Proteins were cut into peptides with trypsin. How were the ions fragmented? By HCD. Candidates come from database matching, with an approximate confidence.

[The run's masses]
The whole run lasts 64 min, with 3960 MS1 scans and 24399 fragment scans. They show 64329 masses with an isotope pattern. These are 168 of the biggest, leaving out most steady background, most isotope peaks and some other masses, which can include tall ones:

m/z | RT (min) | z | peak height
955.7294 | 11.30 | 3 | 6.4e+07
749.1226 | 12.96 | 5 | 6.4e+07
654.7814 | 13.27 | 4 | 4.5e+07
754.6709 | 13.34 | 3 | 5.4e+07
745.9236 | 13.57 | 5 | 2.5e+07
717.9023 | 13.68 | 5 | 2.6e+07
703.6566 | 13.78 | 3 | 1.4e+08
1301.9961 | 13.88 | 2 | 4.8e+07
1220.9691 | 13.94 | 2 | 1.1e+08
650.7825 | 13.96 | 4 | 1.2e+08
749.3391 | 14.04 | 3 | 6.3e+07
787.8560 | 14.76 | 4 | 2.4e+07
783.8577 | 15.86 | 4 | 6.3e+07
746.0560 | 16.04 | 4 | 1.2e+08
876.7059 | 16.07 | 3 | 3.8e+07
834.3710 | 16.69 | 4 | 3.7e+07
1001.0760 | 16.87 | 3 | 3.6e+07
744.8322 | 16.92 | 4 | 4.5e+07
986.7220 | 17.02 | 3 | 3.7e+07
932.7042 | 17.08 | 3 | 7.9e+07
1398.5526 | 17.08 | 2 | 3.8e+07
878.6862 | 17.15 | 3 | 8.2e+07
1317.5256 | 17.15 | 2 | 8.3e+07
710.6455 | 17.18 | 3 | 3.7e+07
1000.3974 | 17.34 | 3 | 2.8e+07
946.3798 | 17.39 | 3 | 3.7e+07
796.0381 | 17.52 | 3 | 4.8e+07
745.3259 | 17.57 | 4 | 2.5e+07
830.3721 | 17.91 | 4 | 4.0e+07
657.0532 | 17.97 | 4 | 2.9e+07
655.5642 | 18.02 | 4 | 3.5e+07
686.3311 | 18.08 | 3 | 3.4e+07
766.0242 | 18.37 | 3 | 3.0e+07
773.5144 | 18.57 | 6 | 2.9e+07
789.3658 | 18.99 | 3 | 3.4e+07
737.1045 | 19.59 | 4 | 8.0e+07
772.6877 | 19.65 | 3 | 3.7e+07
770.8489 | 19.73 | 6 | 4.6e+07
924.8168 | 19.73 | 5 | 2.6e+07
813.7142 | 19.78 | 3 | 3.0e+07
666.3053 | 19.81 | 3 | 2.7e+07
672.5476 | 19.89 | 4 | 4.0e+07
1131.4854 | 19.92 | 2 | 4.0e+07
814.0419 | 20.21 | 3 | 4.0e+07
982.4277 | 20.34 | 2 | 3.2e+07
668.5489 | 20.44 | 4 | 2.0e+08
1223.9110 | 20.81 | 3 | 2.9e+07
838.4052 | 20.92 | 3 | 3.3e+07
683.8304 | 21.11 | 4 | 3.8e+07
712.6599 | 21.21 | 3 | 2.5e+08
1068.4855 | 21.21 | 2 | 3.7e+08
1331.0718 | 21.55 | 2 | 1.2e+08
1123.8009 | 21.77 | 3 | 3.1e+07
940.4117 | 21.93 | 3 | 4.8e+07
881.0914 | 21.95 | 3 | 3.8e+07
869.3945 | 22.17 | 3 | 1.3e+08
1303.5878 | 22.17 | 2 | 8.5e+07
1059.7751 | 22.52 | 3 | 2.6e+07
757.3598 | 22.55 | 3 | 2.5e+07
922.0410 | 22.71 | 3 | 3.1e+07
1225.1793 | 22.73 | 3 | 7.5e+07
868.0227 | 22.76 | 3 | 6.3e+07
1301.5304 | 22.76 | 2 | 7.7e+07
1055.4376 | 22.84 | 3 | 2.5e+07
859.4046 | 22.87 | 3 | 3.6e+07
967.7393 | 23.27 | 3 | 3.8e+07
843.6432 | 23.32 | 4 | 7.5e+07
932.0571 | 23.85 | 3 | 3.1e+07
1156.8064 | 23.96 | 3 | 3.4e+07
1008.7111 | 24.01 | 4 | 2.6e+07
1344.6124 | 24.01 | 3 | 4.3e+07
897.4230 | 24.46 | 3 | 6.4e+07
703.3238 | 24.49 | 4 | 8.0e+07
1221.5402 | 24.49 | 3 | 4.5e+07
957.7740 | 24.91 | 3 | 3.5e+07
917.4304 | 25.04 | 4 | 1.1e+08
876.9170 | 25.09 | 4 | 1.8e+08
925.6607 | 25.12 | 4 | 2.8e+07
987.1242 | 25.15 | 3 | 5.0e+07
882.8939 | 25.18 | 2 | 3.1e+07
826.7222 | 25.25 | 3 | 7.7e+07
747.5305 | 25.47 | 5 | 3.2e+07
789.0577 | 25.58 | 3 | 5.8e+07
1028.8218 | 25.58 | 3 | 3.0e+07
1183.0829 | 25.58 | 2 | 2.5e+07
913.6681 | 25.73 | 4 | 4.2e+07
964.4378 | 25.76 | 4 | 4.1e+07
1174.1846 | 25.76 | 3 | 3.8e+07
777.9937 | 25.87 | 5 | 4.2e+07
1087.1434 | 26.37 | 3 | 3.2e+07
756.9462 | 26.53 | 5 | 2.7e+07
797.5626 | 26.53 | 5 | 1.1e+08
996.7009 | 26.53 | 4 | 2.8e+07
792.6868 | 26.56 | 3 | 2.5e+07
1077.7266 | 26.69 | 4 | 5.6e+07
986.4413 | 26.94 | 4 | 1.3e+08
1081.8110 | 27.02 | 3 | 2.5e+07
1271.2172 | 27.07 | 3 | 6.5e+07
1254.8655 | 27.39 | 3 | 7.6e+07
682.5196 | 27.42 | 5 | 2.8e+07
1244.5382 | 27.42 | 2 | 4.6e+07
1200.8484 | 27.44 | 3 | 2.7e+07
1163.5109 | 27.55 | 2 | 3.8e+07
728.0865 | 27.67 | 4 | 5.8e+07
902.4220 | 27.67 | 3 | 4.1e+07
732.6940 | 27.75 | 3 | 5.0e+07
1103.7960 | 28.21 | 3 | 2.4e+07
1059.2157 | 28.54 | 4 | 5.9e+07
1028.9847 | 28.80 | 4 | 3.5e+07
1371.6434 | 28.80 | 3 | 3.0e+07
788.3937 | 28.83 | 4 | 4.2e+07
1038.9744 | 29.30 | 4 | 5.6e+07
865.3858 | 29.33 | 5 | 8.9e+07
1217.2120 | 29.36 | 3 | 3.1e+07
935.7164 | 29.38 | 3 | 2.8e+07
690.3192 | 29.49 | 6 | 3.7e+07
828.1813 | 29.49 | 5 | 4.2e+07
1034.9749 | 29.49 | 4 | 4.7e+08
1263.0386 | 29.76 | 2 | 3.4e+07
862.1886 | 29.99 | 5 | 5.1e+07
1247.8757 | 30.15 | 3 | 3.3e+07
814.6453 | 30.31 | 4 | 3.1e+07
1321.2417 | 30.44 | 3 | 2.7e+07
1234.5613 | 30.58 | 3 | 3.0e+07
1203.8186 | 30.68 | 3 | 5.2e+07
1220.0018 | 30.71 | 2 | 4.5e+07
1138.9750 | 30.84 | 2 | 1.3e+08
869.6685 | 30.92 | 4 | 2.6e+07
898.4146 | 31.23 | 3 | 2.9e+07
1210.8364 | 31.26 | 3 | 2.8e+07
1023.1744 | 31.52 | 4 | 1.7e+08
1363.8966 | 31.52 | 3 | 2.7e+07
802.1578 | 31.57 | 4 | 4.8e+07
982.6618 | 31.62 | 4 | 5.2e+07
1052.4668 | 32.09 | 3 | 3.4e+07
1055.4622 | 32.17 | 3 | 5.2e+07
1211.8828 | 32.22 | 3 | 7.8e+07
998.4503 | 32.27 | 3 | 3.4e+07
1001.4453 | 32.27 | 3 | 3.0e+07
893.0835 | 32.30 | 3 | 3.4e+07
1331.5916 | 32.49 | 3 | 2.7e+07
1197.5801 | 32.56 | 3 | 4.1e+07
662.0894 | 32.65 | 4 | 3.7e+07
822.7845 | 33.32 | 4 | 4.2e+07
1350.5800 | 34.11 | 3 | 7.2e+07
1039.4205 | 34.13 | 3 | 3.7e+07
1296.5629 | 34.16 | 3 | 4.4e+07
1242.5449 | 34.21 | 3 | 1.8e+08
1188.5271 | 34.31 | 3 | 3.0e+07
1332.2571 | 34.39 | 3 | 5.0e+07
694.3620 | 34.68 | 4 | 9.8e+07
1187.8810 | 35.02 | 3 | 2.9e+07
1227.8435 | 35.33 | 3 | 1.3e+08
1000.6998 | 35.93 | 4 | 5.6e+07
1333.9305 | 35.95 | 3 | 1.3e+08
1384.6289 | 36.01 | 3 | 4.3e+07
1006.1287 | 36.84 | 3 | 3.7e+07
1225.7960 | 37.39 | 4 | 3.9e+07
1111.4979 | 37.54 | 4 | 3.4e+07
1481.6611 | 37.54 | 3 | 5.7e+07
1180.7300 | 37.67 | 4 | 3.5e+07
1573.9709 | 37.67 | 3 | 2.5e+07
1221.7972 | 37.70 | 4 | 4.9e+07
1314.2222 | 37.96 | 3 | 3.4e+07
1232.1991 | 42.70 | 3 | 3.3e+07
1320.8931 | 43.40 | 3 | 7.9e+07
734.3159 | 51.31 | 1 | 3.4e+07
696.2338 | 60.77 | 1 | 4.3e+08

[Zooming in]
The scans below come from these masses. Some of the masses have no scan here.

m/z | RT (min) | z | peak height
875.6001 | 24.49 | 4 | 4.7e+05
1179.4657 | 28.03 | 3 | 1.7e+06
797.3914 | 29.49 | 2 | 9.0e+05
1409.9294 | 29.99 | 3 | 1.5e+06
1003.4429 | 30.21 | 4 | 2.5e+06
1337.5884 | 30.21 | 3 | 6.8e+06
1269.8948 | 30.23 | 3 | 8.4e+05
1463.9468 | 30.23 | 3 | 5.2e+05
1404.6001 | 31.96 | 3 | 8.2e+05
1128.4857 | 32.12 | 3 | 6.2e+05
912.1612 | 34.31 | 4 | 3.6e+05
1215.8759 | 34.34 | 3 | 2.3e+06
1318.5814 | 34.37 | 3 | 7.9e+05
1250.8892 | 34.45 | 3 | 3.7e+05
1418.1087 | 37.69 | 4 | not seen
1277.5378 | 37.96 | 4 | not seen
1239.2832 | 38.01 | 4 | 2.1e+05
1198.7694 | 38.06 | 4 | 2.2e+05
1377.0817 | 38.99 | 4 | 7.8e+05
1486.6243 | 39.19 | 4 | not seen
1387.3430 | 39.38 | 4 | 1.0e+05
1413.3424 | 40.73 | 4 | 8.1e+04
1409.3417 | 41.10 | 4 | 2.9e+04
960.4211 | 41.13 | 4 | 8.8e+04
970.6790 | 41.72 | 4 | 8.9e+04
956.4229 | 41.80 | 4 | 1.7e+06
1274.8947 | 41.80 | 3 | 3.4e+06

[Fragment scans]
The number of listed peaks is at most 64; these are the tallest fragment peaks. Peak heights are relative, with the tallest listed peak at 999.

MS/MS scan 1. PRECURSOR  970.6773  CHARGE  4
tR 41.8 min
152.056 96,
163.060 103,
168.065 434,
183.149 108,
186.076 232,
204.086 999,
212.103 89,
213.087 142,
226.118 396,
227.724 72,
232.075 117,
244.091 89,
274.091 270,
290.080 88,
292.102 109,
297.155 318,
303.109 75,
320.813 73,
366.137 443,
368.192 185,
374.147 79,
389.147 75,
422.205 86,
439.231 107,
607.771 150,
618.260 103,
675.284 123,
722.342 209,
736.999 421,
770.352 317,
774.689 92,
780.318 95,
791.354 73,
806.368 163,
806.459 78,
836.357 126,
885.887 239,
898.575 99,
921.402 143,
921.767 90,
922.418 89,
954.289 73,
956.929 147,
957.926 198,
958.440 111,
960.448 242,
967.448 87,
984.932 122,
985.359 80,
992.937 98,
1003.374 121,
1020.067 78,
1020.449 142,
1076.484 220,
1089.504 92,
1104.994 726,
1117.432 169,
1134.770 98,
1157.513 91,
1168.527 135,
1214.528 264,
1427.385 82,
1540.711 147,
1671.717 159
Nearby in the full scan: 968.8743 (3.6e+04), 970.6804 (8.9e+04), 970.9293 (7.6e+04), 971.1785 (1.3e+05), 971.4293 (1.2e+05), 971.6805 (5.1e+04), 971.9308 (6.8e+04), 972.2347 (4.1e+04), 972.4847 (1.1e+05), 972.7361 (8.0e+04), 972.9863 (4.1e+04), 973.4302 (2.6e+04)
Best candidate: GDQDAGAC(cam)EVNPLAC(cam)LPQAAAC(cam)APDLPAFSHGGFSH(cam)N (0.35); alternatively anything else (0.65)
Matched peaks:
244.091,DAG internal
297.155,PQA internal
303.109,AAC(cam) internal
368.192,PQAA internal
374.147,AAAC(cam) internal
389.147,C(cam)EV internal
439.231,PQAAA internal
607.771,y11^2+
618.260,y5
675.284,y6
736.999,y21^3+
770.352,y14^2+
774.689,y22^3+
885.887,y16^2+
921.402,y17^2+
921.767,y26^3+
956.929,y18^2+
985.359,b10-18
1003.374,b10
1104.994,y21^2+
1117.432,b11
1214.528,y11
1671.717,b16

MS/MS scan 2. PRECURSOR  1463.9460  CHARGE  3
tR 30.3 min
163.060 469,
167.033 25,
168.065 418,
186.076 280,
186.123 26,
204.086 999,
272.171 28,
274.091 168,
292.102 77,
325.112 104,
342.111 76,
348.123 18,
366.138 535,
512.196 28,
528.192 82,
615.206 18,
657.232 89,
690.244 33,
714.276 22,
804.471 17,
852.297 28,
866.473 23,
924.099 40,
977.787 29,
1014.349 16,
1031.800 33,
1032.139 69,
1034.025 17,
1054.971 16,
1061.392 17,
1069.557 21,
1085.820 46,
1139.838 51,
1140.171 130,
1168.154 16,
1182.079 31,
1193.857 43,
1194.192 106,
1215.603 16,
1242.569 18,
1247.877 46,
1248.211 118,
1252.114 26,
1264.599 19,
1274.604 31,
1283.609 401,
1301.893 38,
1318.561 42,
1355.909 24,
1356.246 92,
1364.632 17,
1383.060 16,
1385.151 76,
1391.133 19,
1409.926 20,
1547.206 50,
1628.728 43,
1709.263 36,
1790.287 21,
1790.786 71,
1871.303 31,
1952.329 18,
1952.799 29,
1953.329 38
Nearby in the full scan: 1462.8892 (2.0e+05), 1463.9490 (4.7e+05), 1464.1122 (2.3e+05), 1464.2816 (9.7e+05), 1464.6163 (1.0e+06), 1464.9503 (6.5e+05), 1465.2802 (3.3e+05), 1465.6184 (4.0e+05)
Best candidate: LAGKPTHVNVSVVM(ox)AEVDGTC(cam)Y plus an N-glycan near 2027 Da; its composition is open (0.90)
Matched peaks:
168.065,oxonium HexNAc-2H2O
186.076,oxonium HexNAc-H2O
186.123,GK internal
204.086,oxonium HexNAc
342.111,y2
348.123,M(ox)AE internal
366.138,oxonium HexHexNAc
528.192,oxonium Hex2HexNAc
615.206,y5
714.276,y6
804.471,b8
977.787,Y3^3+
1031.800,Y4^3+
1032.139,Y4^3+ M+1
1061.392,y9
1085.820,Y5^3+
1182.079,Y0^2+
1283.609,Y1^2+
1385.151,Y2^2+
1547.206,Y4^2+

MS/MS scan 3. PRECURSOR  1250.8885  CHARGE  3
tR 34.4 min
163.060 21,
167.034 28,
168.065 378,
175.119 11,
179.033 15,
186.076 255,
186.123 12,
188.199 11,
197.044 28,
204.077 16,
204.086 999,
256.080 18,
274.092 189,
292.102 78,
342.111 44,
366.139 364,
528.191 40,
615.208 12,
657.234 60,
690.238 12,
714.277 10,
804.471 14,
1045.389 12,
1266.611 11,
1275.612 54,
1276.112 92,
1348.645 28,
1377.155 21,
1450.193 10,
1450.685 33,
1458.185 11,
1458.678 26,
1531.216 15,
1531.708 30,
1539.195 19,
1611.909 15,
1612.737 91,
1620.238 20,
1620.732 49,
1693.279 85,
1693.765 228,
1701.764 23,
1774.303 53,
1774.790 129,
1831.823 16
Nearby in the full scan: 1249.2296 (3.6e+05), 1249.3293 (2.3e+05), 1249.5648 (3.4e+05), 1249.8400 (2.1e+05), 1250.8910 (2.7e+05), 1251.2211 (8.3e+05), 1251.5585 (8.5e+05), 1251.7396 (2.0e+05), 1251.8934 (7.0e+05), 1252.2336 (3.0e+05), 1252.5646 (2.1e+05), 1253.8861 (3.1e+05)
Best candidate: LAGKPTHVNVSVVMAEVDGTC(cam)Y plus an N-glycan near 1404 Da; its composition is open (0.90)
Matched peaks:
168.065,oxonium HexNAc-2H2O
186.076,oxonium HexNAc-H2O
186.123,GK internal
204.086,oxonium HexNAc
342.111,y2
366.139,oxonium HexHexNAc
528.191,oxonium Hex2HexNAc
615.208,y5
714.277,y6
804.471,b8
1045.389,y9
1275.612,Y1^2+
1276.112,Y1^2+ M+1
1348.645,Y1+Fuc^2+
1377.155,Y2^2+
1450.193,Y2+Fuc^2+
1450.685,Y2+Fuc^2+ M+1
1458.185,Y3^2+
1458.678,Y3^2+ M+1
1539.195,Y4^2+
1620.238,Y5^2+
1620.732,Y5^2+ M+1

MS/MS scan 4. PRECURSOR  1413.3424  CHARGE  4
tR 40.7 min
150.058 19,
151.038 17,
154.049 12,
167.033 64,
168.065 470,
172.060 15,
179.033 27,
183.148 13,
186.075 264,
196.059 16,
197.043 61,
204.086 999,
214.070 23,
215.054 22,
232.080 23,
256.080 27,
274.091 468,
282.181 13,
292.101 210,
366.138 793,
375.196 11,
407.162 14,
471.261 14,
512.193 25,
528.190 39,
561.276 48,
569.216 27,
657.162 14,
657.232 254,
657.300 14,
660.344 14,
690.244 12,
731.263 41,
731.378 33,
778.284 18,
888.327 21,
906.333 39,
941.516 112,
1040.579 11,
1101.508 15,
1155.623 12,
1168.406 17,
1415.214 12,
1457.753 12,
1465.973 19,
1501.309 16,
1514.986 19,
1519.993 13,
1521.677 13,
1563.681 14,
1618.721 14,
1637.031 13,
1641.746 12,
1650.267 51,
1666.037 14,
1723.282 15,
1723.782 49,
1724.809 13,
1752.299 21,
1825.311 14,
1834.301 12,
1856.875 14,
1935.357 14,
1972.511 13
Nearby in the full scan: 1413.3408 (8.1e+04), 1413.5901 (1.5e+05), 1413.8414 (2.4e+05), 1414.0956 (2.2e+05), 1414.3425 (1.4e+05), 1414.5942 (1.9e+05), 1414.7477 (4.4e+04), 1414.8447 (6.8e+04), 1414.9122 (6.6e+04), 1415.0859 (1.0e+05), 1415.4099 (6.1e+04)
Best candidate: M(ox)HYDQSQPPYYN(HexNAc5Hex5Fuc1NeuAc2)VTAMNVPIAVWNGGK (0.90)
Matched peaks:
168.065,oxonium HexNAc-2H2O
186.075,oxonium HexNAc-H2O
204.086,oxonium HexNAc
274.091,oxonium NeuAc-H2O
282.181,PIA internal
292.101,oxonium NeuAc
366.138,oxonium HexHexNAc
375.196,y4
471.261,y9^2+
512.193,oxonium HexHexNAcFuc
528.190,oxonium Hex2HexNAc
561.276,y5
657.232,oxonium HexHexNAcNeuAc
660.344,y6
731.378,y7
778.284,b6
888.327,b7-18
906.333,b7
941.516,y9
1040.579,y10
1457.753,y14
1650.267,Y1^2+
1723.282,Y1+Fuc^2+
1723.782,Y1+Fuc^2+ M+1

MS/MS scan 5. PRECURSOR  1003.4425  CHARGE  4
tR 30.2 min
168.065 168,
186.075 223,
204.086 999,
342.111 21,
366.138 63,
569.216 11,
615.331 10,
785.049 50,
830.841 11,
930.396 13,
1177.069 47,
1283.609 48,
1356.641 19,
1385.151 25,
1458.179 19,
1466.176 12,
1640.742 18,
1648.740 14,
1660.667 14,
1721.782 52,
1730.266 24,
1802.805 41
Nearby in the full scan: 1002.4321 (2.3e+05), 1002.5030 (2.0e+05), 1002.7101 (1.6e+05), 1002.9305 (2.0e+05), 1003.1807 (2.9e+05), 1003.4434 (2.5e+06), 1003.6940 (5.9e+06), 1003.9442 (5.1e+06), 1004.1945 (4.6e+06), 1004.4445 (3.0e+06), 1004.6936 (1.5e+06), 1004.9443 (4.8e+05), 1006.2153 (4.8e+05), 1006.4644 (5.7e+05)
Best candidate: no reliable match

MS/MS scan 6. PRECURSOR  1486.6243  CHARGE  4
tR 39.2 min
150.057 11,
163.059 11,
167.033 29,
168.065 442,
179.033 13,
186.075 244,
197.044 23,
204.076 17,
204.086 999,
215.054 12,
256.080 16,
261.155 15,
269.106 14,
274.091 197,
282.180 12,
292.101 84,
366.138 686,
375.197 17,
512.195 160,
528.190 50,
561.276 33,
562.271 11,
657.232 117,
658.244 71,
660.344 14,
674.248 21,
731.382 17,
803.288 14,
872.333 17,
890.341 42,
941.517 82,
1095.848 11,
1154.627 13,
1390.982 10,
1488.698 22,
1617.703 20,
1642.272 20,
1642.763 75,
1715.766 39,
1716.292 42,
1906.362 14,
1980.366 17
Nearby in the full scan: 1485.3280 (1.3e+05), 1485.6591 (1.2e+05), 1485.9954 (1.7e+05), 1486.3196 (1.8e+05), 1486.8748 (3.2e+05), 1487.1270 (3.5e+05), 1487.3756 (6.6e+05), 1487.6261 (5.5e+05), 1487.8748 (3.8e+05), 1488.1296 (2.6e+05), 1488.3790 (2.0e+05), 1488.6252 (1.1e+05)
Best candidate: unidentified

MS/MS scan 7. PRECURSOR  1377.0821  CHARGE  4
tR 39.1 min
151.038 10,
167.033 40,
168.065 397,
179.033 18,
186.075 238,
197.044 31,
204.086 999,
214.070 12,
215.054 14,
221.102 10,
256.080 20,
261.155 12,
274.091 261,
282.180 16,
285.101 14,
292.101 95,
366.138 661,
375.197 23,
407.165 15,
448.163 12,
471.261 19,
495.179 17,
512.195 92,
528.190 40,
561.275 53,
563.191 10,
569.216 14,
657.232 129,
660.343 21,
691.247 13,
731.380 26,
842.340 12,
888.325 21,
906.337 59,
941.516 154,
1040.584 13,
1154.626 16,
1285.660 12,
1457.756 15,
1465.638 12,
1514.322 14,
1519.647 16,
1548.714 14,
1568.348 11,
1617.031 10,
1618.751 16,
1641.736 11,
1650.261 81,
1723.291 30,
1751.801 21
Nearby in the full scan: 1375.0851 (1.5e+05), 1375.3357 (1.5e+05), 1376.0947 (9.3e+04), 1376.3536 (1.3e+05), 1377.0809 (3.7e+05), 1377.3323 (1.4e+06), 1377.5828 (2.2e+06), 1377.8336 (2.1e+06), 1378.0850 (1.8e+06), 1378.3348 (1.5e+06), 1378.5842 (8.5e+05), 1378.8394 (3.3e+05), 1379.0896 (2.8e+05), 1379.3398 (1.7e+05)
Best candidate: M(ox)HYDQSQPPYYNVTAMNVPIAVWNGGK plus an N-glycan near 2409 Da; its composition is open (0.90)
Matched peaks:
168.065,oxonium HexNAc-2H2O
186.075,oxonium HexNAc-H2O
204.086,oxonium HexNAc
221.102,b2-64
261.155,y3
274.091,oxonium NeuAc-H2O
282.180,PIA internal
285.101,b2
292.101,oxonium NeuAc
366.138,oxonium HexHexNAc
375.197,y4
448.163,b3
471.261,y9^2+
512.195,oxonium HexHexNAcFuc
528.190,oxonium Hex2HexNAc
561.275,y5
563.191,b4
657.232,oxonium HexHexNAcNeuAc
660.343,y6
691.247,b5
731.380,y7
842.340,b7-64
888.325,b7-18
906.337,b7
941.516,y9
1040.584,y10
1154.626,y11
1285.660,y12
1457.756,y14
1548.714,Y0^2+
1650.261,Y1^2+
1723.291,Y1+Fuc^2+
1751.801,Y2^2+

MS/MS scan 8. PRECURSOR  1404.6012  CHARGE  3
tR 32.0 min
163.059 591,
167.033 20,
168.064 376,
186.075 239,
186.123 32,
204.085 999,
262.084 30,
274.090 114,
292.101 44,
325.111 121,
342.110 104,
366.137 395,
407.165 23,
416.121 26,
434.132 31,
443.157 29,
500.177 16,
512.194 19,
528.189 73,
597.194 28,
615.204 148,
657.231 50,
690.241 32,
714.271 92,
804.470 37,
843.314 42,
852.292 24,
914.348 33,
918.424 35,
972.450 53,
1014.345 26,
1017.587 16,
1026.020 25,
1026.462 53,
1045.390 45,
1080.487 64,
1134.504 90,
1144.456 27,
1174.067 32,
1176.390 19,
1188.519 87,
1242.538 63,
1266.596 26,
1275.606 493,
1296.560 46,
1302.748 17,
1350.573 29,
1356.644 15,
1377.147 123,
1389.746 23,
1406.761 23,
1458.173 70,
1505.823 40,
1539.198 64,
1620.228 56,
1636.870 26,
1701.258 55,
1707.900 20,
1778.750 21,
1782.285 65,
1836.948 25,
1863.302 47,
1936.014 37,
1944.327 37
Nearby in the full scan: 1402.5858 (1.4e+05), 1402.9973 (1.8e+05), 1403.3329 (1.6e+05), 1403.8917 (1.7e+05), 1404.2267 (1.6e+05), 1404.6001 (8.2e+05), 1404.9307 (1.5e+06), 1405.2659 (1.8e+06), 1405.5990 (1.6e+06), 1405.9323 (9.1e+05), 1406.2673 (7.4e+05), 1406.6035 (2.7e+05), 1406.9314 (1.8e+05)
Best candidate: LAGKPTHVNVSVVMAEVDGTC(cam)Y plus an N-glycan near 1865 Da; its composition is open (0.90)
Matched peaks:
168.064,oxonium HexNAc-2H2O
186.075,oxonium HexNAc-H2O
186.123,GK internal
204.085,oxonium HexNAc
262.084,TC(cam) internal
342.110,y2
366.137,oxonium HexHexNAc
434.132,DGTC(cam) internal
443.157,y3
500.177,y4
528.189,oxonium Hex2HexNAc
597.194,y5-18
615.204,y5
714.271,y6
804.470,b8
843.314,y7
914.348,y8
972.450,Y3^3+
1017.587,b10
1026.462,Y4^3+
1045.390,y9
1080.487,Y5^3+
1144.456,y10
1174.067,Y0^2+
1275.606,Y1^2+
1302.748,b13
1377.147,Y2^2+
1458.173,Y3^2+
1539.198,Y4^2+
1620.228,Y5^2+

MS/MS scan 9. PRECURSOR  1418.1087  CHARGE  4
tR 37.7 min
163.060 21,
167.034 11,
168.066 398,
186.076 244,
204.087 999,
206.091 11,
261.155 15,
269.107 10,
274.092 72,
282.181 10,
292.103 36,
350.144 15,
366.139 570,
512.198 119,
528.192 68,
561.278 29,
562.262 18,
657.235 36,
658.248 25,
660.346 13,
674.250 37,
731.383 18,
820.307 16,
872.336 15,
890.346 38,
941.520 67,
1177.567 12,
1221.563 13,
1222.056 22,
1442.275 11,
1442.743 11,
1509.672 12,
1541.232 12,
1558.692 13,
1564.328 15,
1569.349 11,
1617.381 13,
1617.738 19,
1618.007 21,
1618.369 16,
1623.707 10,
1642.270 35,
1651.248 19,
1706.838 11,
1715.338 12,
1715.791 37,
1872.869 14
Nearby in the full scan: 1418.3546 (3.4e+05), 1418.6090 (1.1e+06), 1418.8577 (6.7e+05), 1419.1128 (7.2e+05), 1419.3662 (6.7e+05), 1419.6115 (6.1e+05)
Best candidate: no peptide assigned

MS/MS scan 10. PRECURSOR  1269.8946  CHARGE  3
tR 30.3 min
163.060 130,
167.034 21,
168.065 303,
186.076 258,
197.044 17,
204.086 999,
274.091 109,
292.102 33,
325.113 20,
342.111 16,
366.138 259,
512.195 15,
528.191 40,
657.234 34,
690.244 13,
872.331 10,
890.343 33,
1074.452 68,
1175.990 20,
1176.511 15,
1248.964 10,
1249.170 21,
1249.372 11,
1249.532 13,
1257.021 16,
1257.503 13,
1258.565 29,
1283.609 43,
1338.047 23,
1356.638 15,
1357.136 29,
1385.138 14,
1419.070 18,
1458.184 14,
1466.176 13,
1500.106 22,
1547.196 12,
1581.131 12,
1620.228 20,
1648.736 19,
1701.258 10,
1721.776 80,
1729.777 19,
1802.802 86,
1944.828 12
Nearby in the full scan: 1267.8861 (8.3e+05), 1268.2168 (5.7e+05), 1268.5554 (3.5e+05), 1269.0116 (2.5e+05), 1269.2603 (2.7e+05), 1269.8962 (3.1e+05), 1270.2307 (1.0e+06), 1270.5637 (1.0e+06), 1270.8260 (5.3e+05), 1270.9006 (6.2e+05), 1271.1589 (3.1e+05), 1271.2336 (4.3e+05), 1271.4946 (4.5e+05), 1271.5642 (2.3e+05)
Best candidate: no confident match

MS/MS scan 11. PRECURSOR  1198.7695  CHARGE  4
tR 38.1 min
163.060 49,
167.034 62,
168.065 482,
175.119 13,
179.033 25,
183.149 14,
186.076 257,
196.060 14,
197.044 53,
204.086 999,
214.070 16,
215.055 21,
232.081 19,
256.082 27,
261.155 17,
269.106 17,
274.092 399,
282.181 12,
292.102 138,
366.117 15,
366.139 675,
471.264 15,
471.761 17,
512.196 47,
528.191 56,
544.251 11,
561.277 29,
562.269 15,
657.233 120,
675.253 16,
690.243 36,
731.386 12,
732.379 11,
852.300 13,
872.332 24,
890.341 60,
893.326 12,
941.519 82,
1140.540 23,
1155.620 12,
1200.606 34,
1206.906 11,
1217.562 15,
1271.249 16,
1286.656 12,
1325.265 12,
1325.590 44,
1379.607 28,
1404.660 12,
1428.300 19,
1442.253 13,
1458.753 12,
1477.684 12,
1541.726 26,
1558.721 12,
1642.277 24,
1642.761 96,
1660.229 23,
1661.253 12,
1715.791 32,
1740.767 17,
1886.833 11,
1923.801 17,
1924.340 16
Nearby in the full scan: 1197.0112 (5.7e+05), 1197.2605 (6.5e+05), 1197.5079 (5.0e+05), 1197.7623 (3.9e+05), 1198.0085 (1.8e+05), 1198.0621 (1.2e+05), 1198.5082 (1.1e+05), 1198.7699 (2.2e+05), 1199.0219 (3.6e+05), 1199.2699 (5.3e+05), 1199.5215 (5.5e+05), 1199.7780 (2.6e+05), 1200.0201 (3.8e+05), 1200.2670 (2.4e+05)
Best candidate: no reliable match

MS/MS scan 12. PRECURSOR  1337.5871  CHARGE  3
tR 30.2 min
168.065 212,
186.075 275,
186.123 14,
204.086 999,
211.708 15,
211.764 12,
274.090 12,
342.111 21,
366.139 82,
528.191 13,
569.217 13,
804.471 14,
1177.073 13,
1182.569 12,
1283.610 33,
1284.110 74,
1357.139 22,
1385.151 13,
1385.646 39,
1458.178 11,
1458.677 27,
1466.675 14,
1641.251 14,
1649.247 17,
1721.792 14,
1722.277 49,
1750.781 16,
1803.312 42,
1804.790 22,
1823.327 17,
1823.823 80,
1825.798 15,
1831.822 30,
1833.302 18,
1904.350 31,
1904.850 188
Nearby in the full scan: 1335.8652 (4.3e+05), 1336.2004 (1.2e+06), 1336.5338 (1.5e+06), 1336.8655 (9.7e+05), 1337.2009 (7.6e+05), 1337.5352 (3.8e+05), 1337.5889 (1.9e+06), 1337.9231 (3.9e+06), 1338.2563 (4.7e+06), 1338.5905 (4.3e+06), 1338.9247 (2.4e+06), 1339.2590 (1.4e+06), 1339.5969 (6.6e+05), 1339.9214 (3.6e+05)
Best candidate: no confident match

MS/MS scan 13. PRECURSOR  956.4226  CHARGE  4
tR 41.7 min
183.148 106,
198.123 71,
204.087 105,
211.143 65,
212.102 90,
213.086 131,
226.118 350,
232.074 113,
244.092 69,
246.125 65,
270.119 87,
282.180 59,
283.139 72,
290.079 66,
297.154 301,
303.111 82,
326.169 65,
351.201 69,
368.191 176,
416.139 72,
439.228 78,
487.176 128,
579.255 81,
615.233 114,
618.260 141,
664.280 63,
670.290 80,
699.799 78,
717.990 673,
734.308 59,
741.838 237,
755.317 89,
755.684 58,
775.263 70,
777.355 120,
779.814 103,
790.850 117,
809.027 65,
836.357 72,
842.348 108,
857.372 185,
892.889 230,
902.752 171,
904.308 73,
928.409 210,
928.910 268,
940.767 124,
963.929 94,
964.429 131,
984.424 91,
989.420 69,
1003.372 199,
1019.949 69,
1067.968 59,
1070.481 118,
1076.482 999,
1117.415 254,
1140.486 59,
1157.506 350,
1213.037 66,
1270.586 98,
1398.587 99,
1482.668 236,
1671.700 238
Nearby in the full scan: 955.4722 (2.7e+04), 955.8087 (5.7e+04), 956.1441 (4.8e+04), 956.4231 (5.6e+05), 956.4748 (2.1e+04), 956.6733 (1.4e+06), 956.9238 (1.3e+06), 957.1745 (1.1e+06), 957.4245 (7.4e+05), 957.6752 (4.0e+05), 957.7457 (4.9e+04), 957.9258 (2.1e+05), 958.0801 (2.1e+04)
Best candidate: GDQDAGAC(cam)EVNPLAC(cam)LPQAAAC(cam)APDLPAFSHGGFSHN (0.99)
Matched peaks:
183.148,PL-28 internal
198.123,PQ-28 internal
211.143,PL internal
212.102,NP internal
213.086,PD internal
226.118,PQ internal
232.074,AC(cam) internal
244.092,DQ internal
270.119,y2
282.180,PLA internal
290.079,C(cam)E internal
297.154,PQA internal
303.111,AAC(cam) internal
326.169,PDL internal
368.191,PQAA internal
416.139,b4
439.228,PQAAA internal
487.176,b5
579.255,y11^2+
615.233,b7
618.260,y6
717.990,y21^3+
741.838,y14^2+
755.317,y7
755.684,y22^3+
775.263,b8
777.355,y15^2+
809.027,y23^3+
842.348,y8
857.372,y16^2+
892.889,y17^2+
902.752,y26^3+
904.308,b9
928.409,y18^2+
928.910,y18^2+ M+1
940.767,y27^3+
963.929,y19^2+
964.429,y19^2+ M+1
989.420,y9
1003.372,b10
1067.968,y21-17^2+
1076.482,y21^2+
1117.415,b11
1140.486,y11-17
1157.506,y11
1213.037,y23^2+
1270.586,y12
1398.587,b14
1482.668,y14
1671.700,b16

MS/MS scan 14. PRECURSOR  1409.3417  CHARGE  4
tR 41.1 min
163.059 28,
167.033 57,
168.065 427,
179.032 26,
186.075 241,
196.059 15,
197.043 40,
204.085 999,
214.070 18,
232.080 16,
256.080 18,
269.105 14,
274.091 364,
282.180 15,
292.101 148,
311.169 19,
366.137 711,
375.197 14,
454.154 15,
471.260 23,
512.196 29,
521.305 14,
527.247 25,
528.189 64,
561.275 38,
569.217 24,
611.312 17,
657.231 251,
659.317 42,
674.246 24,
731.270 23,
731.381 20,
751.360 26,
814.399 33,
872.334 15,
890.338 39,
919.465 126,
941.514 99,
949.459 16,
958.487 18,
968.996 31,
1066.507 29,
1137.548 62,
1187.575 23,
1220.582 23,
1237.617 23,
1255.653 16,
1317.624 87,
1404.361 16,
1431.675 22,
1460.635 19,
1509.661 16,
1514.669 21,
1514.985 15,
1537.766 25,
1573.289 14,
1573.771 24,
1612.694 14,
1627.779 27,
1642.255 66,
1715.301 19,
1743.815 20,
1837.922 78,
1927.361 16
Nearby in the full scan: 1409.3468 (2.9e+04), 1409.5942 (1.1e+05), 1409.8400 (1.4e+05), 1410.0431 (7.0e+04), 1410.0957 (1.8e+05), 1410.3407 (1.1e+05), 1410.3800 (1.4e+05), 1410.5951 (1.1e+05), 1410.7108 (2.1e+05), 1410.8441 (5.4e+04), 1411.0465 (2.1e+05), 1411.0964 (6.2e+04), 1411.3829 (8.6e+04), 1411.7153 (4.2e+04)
Best candidate: none found

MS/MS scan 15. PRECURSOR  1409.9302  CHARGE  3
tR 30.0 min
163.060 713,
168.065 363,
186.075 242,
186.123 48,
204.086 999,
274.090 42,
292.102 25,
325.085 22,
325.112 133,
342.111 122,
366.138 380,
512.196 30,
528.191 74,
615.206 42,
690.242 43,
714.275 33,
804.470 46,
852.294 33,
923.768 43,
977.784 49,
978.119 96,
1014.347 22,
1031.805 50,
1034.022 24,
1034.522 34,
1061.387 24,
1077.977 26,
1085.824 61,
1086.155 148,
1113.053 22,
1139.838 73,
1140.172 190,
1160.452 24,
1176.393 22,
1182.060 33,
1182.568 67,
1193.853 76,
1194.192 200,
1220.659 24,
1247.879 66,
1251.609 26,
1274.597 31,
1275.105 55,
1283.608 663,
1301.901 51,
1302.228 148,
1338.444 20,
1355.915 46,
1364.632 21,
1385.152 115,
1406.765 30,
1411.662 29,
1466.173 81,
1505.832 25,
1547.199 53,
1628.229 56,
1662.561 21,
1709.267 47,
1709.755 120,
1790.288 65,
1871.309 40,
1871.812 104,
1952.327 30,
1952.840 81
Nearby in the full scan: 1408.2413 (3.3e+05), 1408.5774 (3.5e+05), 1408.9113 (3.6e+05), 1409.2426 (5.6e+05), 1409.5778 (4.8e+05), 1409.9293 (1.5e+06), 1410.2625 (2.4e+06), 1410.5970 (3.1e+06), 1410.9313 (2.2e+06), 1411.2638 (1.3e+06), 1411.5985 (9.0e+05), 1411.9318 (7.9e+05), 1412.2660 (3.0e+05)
Best candidate: LAGKPTHVNVSVVM(ox)AEVDGTC(cam)Y carrying about 1865 Da of N-glycan of unsettled composition (0.90)
Matched peaks:
168.065,oxonium HexNAc-2H2O
186.075,oxonium HexNAc-H2O
186.123,GK internal
204.086,oxonium HexNAc
342.111,y2
366.138,oxonium HexHexNAc
528.191,oxonium Hex2HexNAc
615.206,y5
714.275,y6
804.470,b8
923.768,Y2^3+
977.784,Y3^3+
978.119,Y3^3+ M+1
1031.805,Y4^3+
1061.387,y9
1085.824,Y5^3+
1086.155,Y5^3+ M+1
1160.452,y10
1182.060,Y0^2+
1182.568,Y0^2+ M+1
1283.608,Y1^2+
1385.152,Y2^2+
1466.173,Y3^2+
1547.199,Y4^2+
1628.229,Y5^2+

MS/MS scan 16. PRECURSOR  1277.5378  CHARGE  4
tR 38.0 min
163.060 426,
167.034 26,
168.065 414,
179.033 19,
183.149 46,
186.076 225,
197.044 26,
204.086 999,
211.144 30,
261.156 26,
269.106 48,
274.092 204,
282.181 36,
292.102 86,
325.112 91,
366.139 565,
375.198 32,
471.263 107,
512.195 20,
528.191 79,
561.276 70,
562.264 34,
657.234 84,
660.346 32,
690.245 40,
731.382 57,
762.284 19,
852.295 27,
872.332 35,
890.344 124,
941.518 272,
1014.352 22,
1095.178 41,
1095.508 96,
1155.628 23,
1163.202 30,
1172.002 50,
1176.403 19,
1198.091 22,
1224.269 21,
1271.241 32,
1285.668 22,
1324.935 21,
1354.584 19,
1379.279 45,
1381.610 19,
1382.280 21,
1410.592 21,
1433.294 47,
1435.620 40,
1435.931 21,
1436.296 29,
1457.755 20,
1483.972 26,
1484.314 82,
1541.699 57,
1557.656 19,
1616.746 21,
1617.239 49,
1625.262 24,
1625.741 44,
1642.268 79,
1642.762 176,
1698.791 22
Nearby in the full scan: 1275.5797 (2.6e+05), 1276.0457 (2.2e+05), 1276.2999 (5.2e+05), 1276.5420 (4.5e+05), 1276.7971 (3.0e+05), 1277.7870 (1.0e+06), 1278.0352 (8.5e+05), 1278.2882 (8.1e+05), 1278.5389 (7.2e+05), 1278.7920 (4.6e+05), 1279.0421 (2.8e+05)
Best candidate: unknown

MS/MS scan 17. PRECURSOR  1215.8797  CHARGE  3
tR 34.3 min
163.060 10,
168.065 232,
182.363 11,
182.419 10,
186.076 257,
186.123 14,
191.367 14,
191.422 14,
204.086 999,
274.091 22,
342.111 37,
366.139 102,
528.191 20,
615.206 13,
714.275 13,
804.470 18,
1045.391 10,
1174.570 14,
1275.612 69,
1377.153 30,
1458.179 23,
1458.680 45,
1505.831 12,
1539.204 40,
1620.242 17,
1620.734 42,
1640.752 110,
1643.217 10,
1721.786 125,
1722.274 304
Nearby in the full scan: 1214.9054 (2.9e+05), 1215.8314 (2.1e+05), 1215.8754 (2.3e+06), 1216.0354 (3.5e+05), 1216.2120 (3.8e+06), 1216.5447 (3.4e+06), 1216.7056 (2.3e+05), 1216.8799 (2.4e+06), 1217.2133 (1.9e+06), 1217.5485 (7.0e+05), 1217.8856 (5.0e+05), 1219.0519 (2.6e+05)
Best candidate: LAGKPTHVN(HexNAc4Hex3)VSVVMAEVDGTC(cam)Y (0.90)
Matched peaks:
168.065,oxonium HexNAc-2H2O
186.076,oxonium HexNAc-H2O
186.123,GK internal
204.086,oxonium HexNAc
342.111,y2
366.139,oxonium HexHexNAc
528.191,oxonium Hex2HexNAc
615.206,y5
714.275,y6
804.470,b8
1045.391,y9
1275.612,Y1^2+
1377.153,Y2^2+
1458.179,Y3^2+
1458.680,Y3^2+ M+1
1539.204,Y4^2+
1620.242,Y5^2+
1620.734,Y5^2+ M+1

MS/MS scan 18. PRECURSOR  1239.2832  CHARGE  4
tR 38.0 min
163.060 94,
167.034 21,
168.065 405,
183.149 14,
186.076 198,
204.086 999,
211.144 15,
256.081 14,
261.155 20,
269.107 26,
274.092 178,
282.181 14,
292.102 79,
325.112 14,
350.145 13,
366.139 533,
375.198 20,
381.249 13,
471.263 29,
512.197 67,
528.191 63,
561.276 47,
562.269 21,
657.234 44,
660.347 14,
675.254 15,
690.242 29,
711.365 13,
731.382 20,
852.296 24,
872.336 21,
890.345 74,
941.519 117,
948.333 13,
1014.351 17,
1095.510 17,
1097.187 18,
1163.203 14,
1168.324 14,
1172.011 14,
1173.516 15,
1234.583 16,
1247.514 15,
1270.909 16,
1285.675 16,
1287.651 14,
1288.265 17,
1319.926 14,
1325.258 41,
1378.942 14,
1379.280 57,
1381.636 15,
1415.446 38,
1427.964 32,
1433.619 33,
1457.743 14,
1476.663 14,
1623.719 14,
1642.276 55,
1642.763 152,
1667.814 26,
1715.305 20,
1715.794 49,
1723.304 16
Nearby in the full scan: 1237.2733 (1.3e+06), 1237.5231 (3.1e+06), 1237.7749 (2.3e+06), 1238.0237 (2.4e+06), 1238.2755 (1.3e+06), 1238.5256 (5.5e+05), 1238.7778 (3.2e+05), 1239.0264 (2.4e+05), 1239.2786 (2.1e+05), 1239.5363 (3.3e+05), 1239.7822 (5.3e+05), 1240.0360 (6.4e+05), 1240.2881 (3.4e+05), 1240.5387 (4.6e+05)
Best candidate: MHYDQSQPPYYNVTAMNVPIAVWNGGK carrying about 1874 Da of N-glycan of unsettled composition (0.90)
Matched peaks:
168.065,oxonium HexNAc-2H2O
183.149,PI-28 internal
186.076,oxonium HexNAc-H2O
204.086,oxonium HexNAc
211.144,PI internal
261.155,y3
269.107,b2
282.181,PIA internal
366.139,oxonium HexHexNAc
375.198,y4
381.249,VPIA internal
471.263,y9^2+
512.197,oxonium HexHexNAcFuc
528.191,oxonium Hex2HexNAc
561.276,y5
660.347,y6
675.254,b5
731.382,y7
872.336,b7-18
890.345,b7
941.519,y9
1247.514,b10
1270.909,Y4^3+
1285.675,y12
1457.743,y14
1715.305,Y1+Fuc^2+
1715.794,Y1+Fuc^2+ M+1

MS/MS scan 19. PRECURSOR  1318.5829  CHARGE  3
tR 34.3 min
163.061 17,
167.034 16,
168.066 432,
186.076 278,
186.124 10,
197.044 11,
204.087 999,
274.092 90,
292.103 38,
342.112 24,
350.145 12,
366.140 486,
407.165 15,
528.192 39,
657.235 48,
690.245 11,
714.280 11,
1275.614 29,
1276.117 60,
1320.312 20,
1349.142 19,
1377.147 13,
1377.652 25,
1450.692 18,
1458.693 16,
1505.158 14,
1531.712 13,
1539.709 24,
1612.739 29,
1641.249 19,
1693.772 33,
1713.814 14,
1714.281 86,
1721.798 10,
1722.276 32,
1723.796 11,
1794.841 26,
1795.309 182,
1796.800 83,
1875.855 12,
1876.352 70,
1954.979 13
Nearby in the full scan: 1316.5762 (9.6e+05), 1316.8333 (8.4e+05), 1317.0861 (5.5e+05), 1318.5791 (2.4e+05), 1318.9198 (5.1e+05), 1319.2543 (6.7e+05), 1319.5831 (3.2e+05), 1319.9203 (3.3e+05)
Best candidate: no peptide assigned

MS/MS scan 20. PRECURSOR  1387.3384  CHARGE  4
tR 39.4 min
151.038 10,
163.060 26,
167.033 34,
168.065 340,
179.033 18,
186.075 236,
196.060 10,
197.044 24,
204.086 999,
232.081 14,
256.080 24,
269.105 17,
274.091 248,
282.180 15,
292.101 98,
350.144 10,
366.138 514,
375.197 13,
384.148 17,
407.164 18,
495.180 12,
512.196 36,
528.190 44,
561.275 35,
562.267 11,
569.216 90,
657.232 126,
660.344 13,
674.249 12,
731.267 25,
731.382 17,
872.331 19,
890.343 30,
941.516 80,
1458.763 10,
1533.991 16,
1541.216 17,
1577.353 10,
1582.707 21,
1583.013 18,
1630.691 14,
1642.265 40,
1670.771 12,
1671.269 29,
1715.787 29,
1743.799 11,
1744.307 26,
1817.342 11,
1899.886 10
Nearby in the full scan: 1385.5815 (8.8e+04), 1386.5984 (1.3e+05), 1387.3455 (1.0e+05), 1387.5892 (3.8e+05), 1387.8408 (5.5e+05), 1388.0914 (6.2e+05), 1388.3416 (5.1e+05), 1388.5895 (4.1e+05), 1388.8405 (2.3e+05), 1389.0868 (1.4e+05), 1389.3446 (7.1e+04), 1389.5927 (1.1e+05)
Best candidate: MHYDQSQPPYYN(HexNAc6Hex5Fuc1NeuAc1)VTAMNVPIAVWNGGK (0.90)
Matched peaks:
168.065,oxonium HexNAc-2H2O
186.075,oxonium HexNAc-H2O
204.086,oxonium HexNAc
269.105,b2
274.091,oxonium NeuAc-H2O
282.180,PIA internal
292.101,oxonium NeuAc
366.138,oxonium HexHexNAc
375.197,y4
512.196,oxonium HexHexNAcFuc
528.190,oxonium Hex2HexNAc
561.275,y5
657.232,oxonium HexHexNAcNeuAc
660.344,y6
731.382,y7
872.331,b7-18
890.343,b7
941.516,y9
1642.265,Y1^2+
1743.799,Y2^2+
1744.307,Y2^2+ M+1

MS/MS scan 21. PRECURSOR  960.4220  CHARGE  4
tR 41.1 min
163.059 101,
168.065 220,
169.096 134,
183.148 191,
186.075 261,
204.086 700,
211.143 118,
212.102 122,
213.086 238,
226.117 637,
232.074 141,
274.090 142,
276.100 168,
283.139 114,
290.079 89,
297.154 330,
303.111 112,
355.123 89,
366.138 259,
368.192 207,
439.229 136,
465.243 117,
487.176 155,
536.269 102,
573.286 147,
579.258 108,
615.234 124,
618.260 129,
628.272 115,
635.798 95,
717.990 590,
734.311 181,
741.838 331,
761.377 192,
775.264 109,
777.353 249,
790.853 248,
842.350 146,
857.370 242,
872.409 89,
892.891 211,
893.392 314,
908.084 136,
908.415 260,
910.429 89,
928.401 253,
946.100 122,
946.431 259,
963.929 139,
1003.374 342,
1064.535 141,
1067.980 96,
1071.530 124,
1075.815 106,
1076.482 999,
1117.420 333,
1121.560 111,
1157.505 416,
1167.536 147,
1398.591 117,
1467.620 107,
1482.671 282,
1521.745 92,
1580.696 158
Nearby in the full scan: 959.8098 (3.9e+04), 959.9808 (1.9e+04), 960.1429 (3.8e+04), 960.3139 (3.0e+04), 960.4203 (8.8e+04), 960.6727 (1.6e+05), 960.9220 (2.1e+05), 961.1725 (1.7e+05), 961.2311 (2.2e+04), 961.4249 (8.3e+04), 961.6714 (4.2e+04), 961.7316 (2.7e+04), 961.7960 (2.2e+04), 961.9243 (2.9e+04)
Best candidate: unassigned

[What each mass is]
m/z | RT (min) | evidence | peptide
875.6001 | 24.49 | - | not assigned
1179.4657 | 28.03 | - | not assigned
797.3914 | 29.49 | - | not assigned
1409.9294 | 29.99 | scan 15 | LAGKPTHVNVSVVM(ox)AEVDGTC(cam)Y with an N-glycan of about 1865 Da, composition not settled
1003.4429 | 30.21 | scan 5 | not assigned
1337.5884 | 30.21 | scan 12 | not assigned
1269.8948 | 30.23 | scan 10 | not assigned
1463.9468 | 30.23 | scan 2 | LAGKPTHVNVSVVM(ox)AEVDGTC(cam)Y, glycosylated (about 2027 Da of glycan, composition uncertain)
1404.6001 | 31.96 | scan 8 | LAGKPTHVNVSVVMAEVDGTC(cam)Y, glycosylated (about 1865 Da of glycan, composition uncertain)
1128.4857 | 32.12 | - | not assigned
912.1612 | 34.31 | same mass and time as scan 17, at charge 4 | LAGKPTHVN(HexNAc4Hex3)VSVVMAEVDGTC(cam)Y
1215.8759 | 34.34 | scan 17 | LAGKPTHVN(HexNAc4Hex3)VSVVMAEVDGTC(cam)Y
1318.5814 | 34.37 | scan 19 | not assigned
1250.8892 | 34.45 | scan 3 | LAGKPTHVNVSVVMAEVDGTC(cam)Y carrying about 1404 Da of N-glycan of unsettled composition
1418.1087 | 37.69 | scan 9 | not assigned
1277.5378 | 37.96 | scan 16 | not assigned
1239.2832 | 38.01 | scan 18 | MHYDQSQPPYYNVTAMNVPIAVWNGGK with an N-glycan of about 1874 Da, composition not settled
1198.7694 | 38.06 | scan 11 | not assigned
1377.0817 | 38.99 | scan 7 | M(ox)HYDQSQPPYYNVTAMNVPIAVWNGGK carrying about 2409 Da of N-glycan of unsettled composition
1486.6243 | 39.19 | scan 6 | not assigned
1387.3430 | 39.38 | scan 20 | MHYDQSQPPYYN(HexNAc6Hex5Fuc1NeuAc1)VTAMNVPIAVWNGGK
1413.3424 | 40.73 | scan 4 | M(ox)HYDQSQPPYYN(HexNAc5Hex5Fuc1NeuAc2)VTAMNVPIAVWNGGK
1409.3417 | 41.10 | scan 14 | not assigned
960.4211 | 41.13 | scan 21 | not assigned
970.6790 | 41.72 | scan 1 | GDQDAGAC(cam)EVNPLAC(cam)LPQAAAC(cam)APDLPAFSHGGFSH(cam)N (only a guess)
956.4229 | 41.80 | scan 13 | GDQDAGAC(cam)EVNPLAC(cam)LPQAAAC(cam)APDLPAFSHGGFSHN
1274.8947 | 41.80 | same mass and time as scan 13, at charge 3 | GDQDAGAC(cam)EVNPLAC(cam)LPQAAAC(cam)APDLPAFSHGGFSHN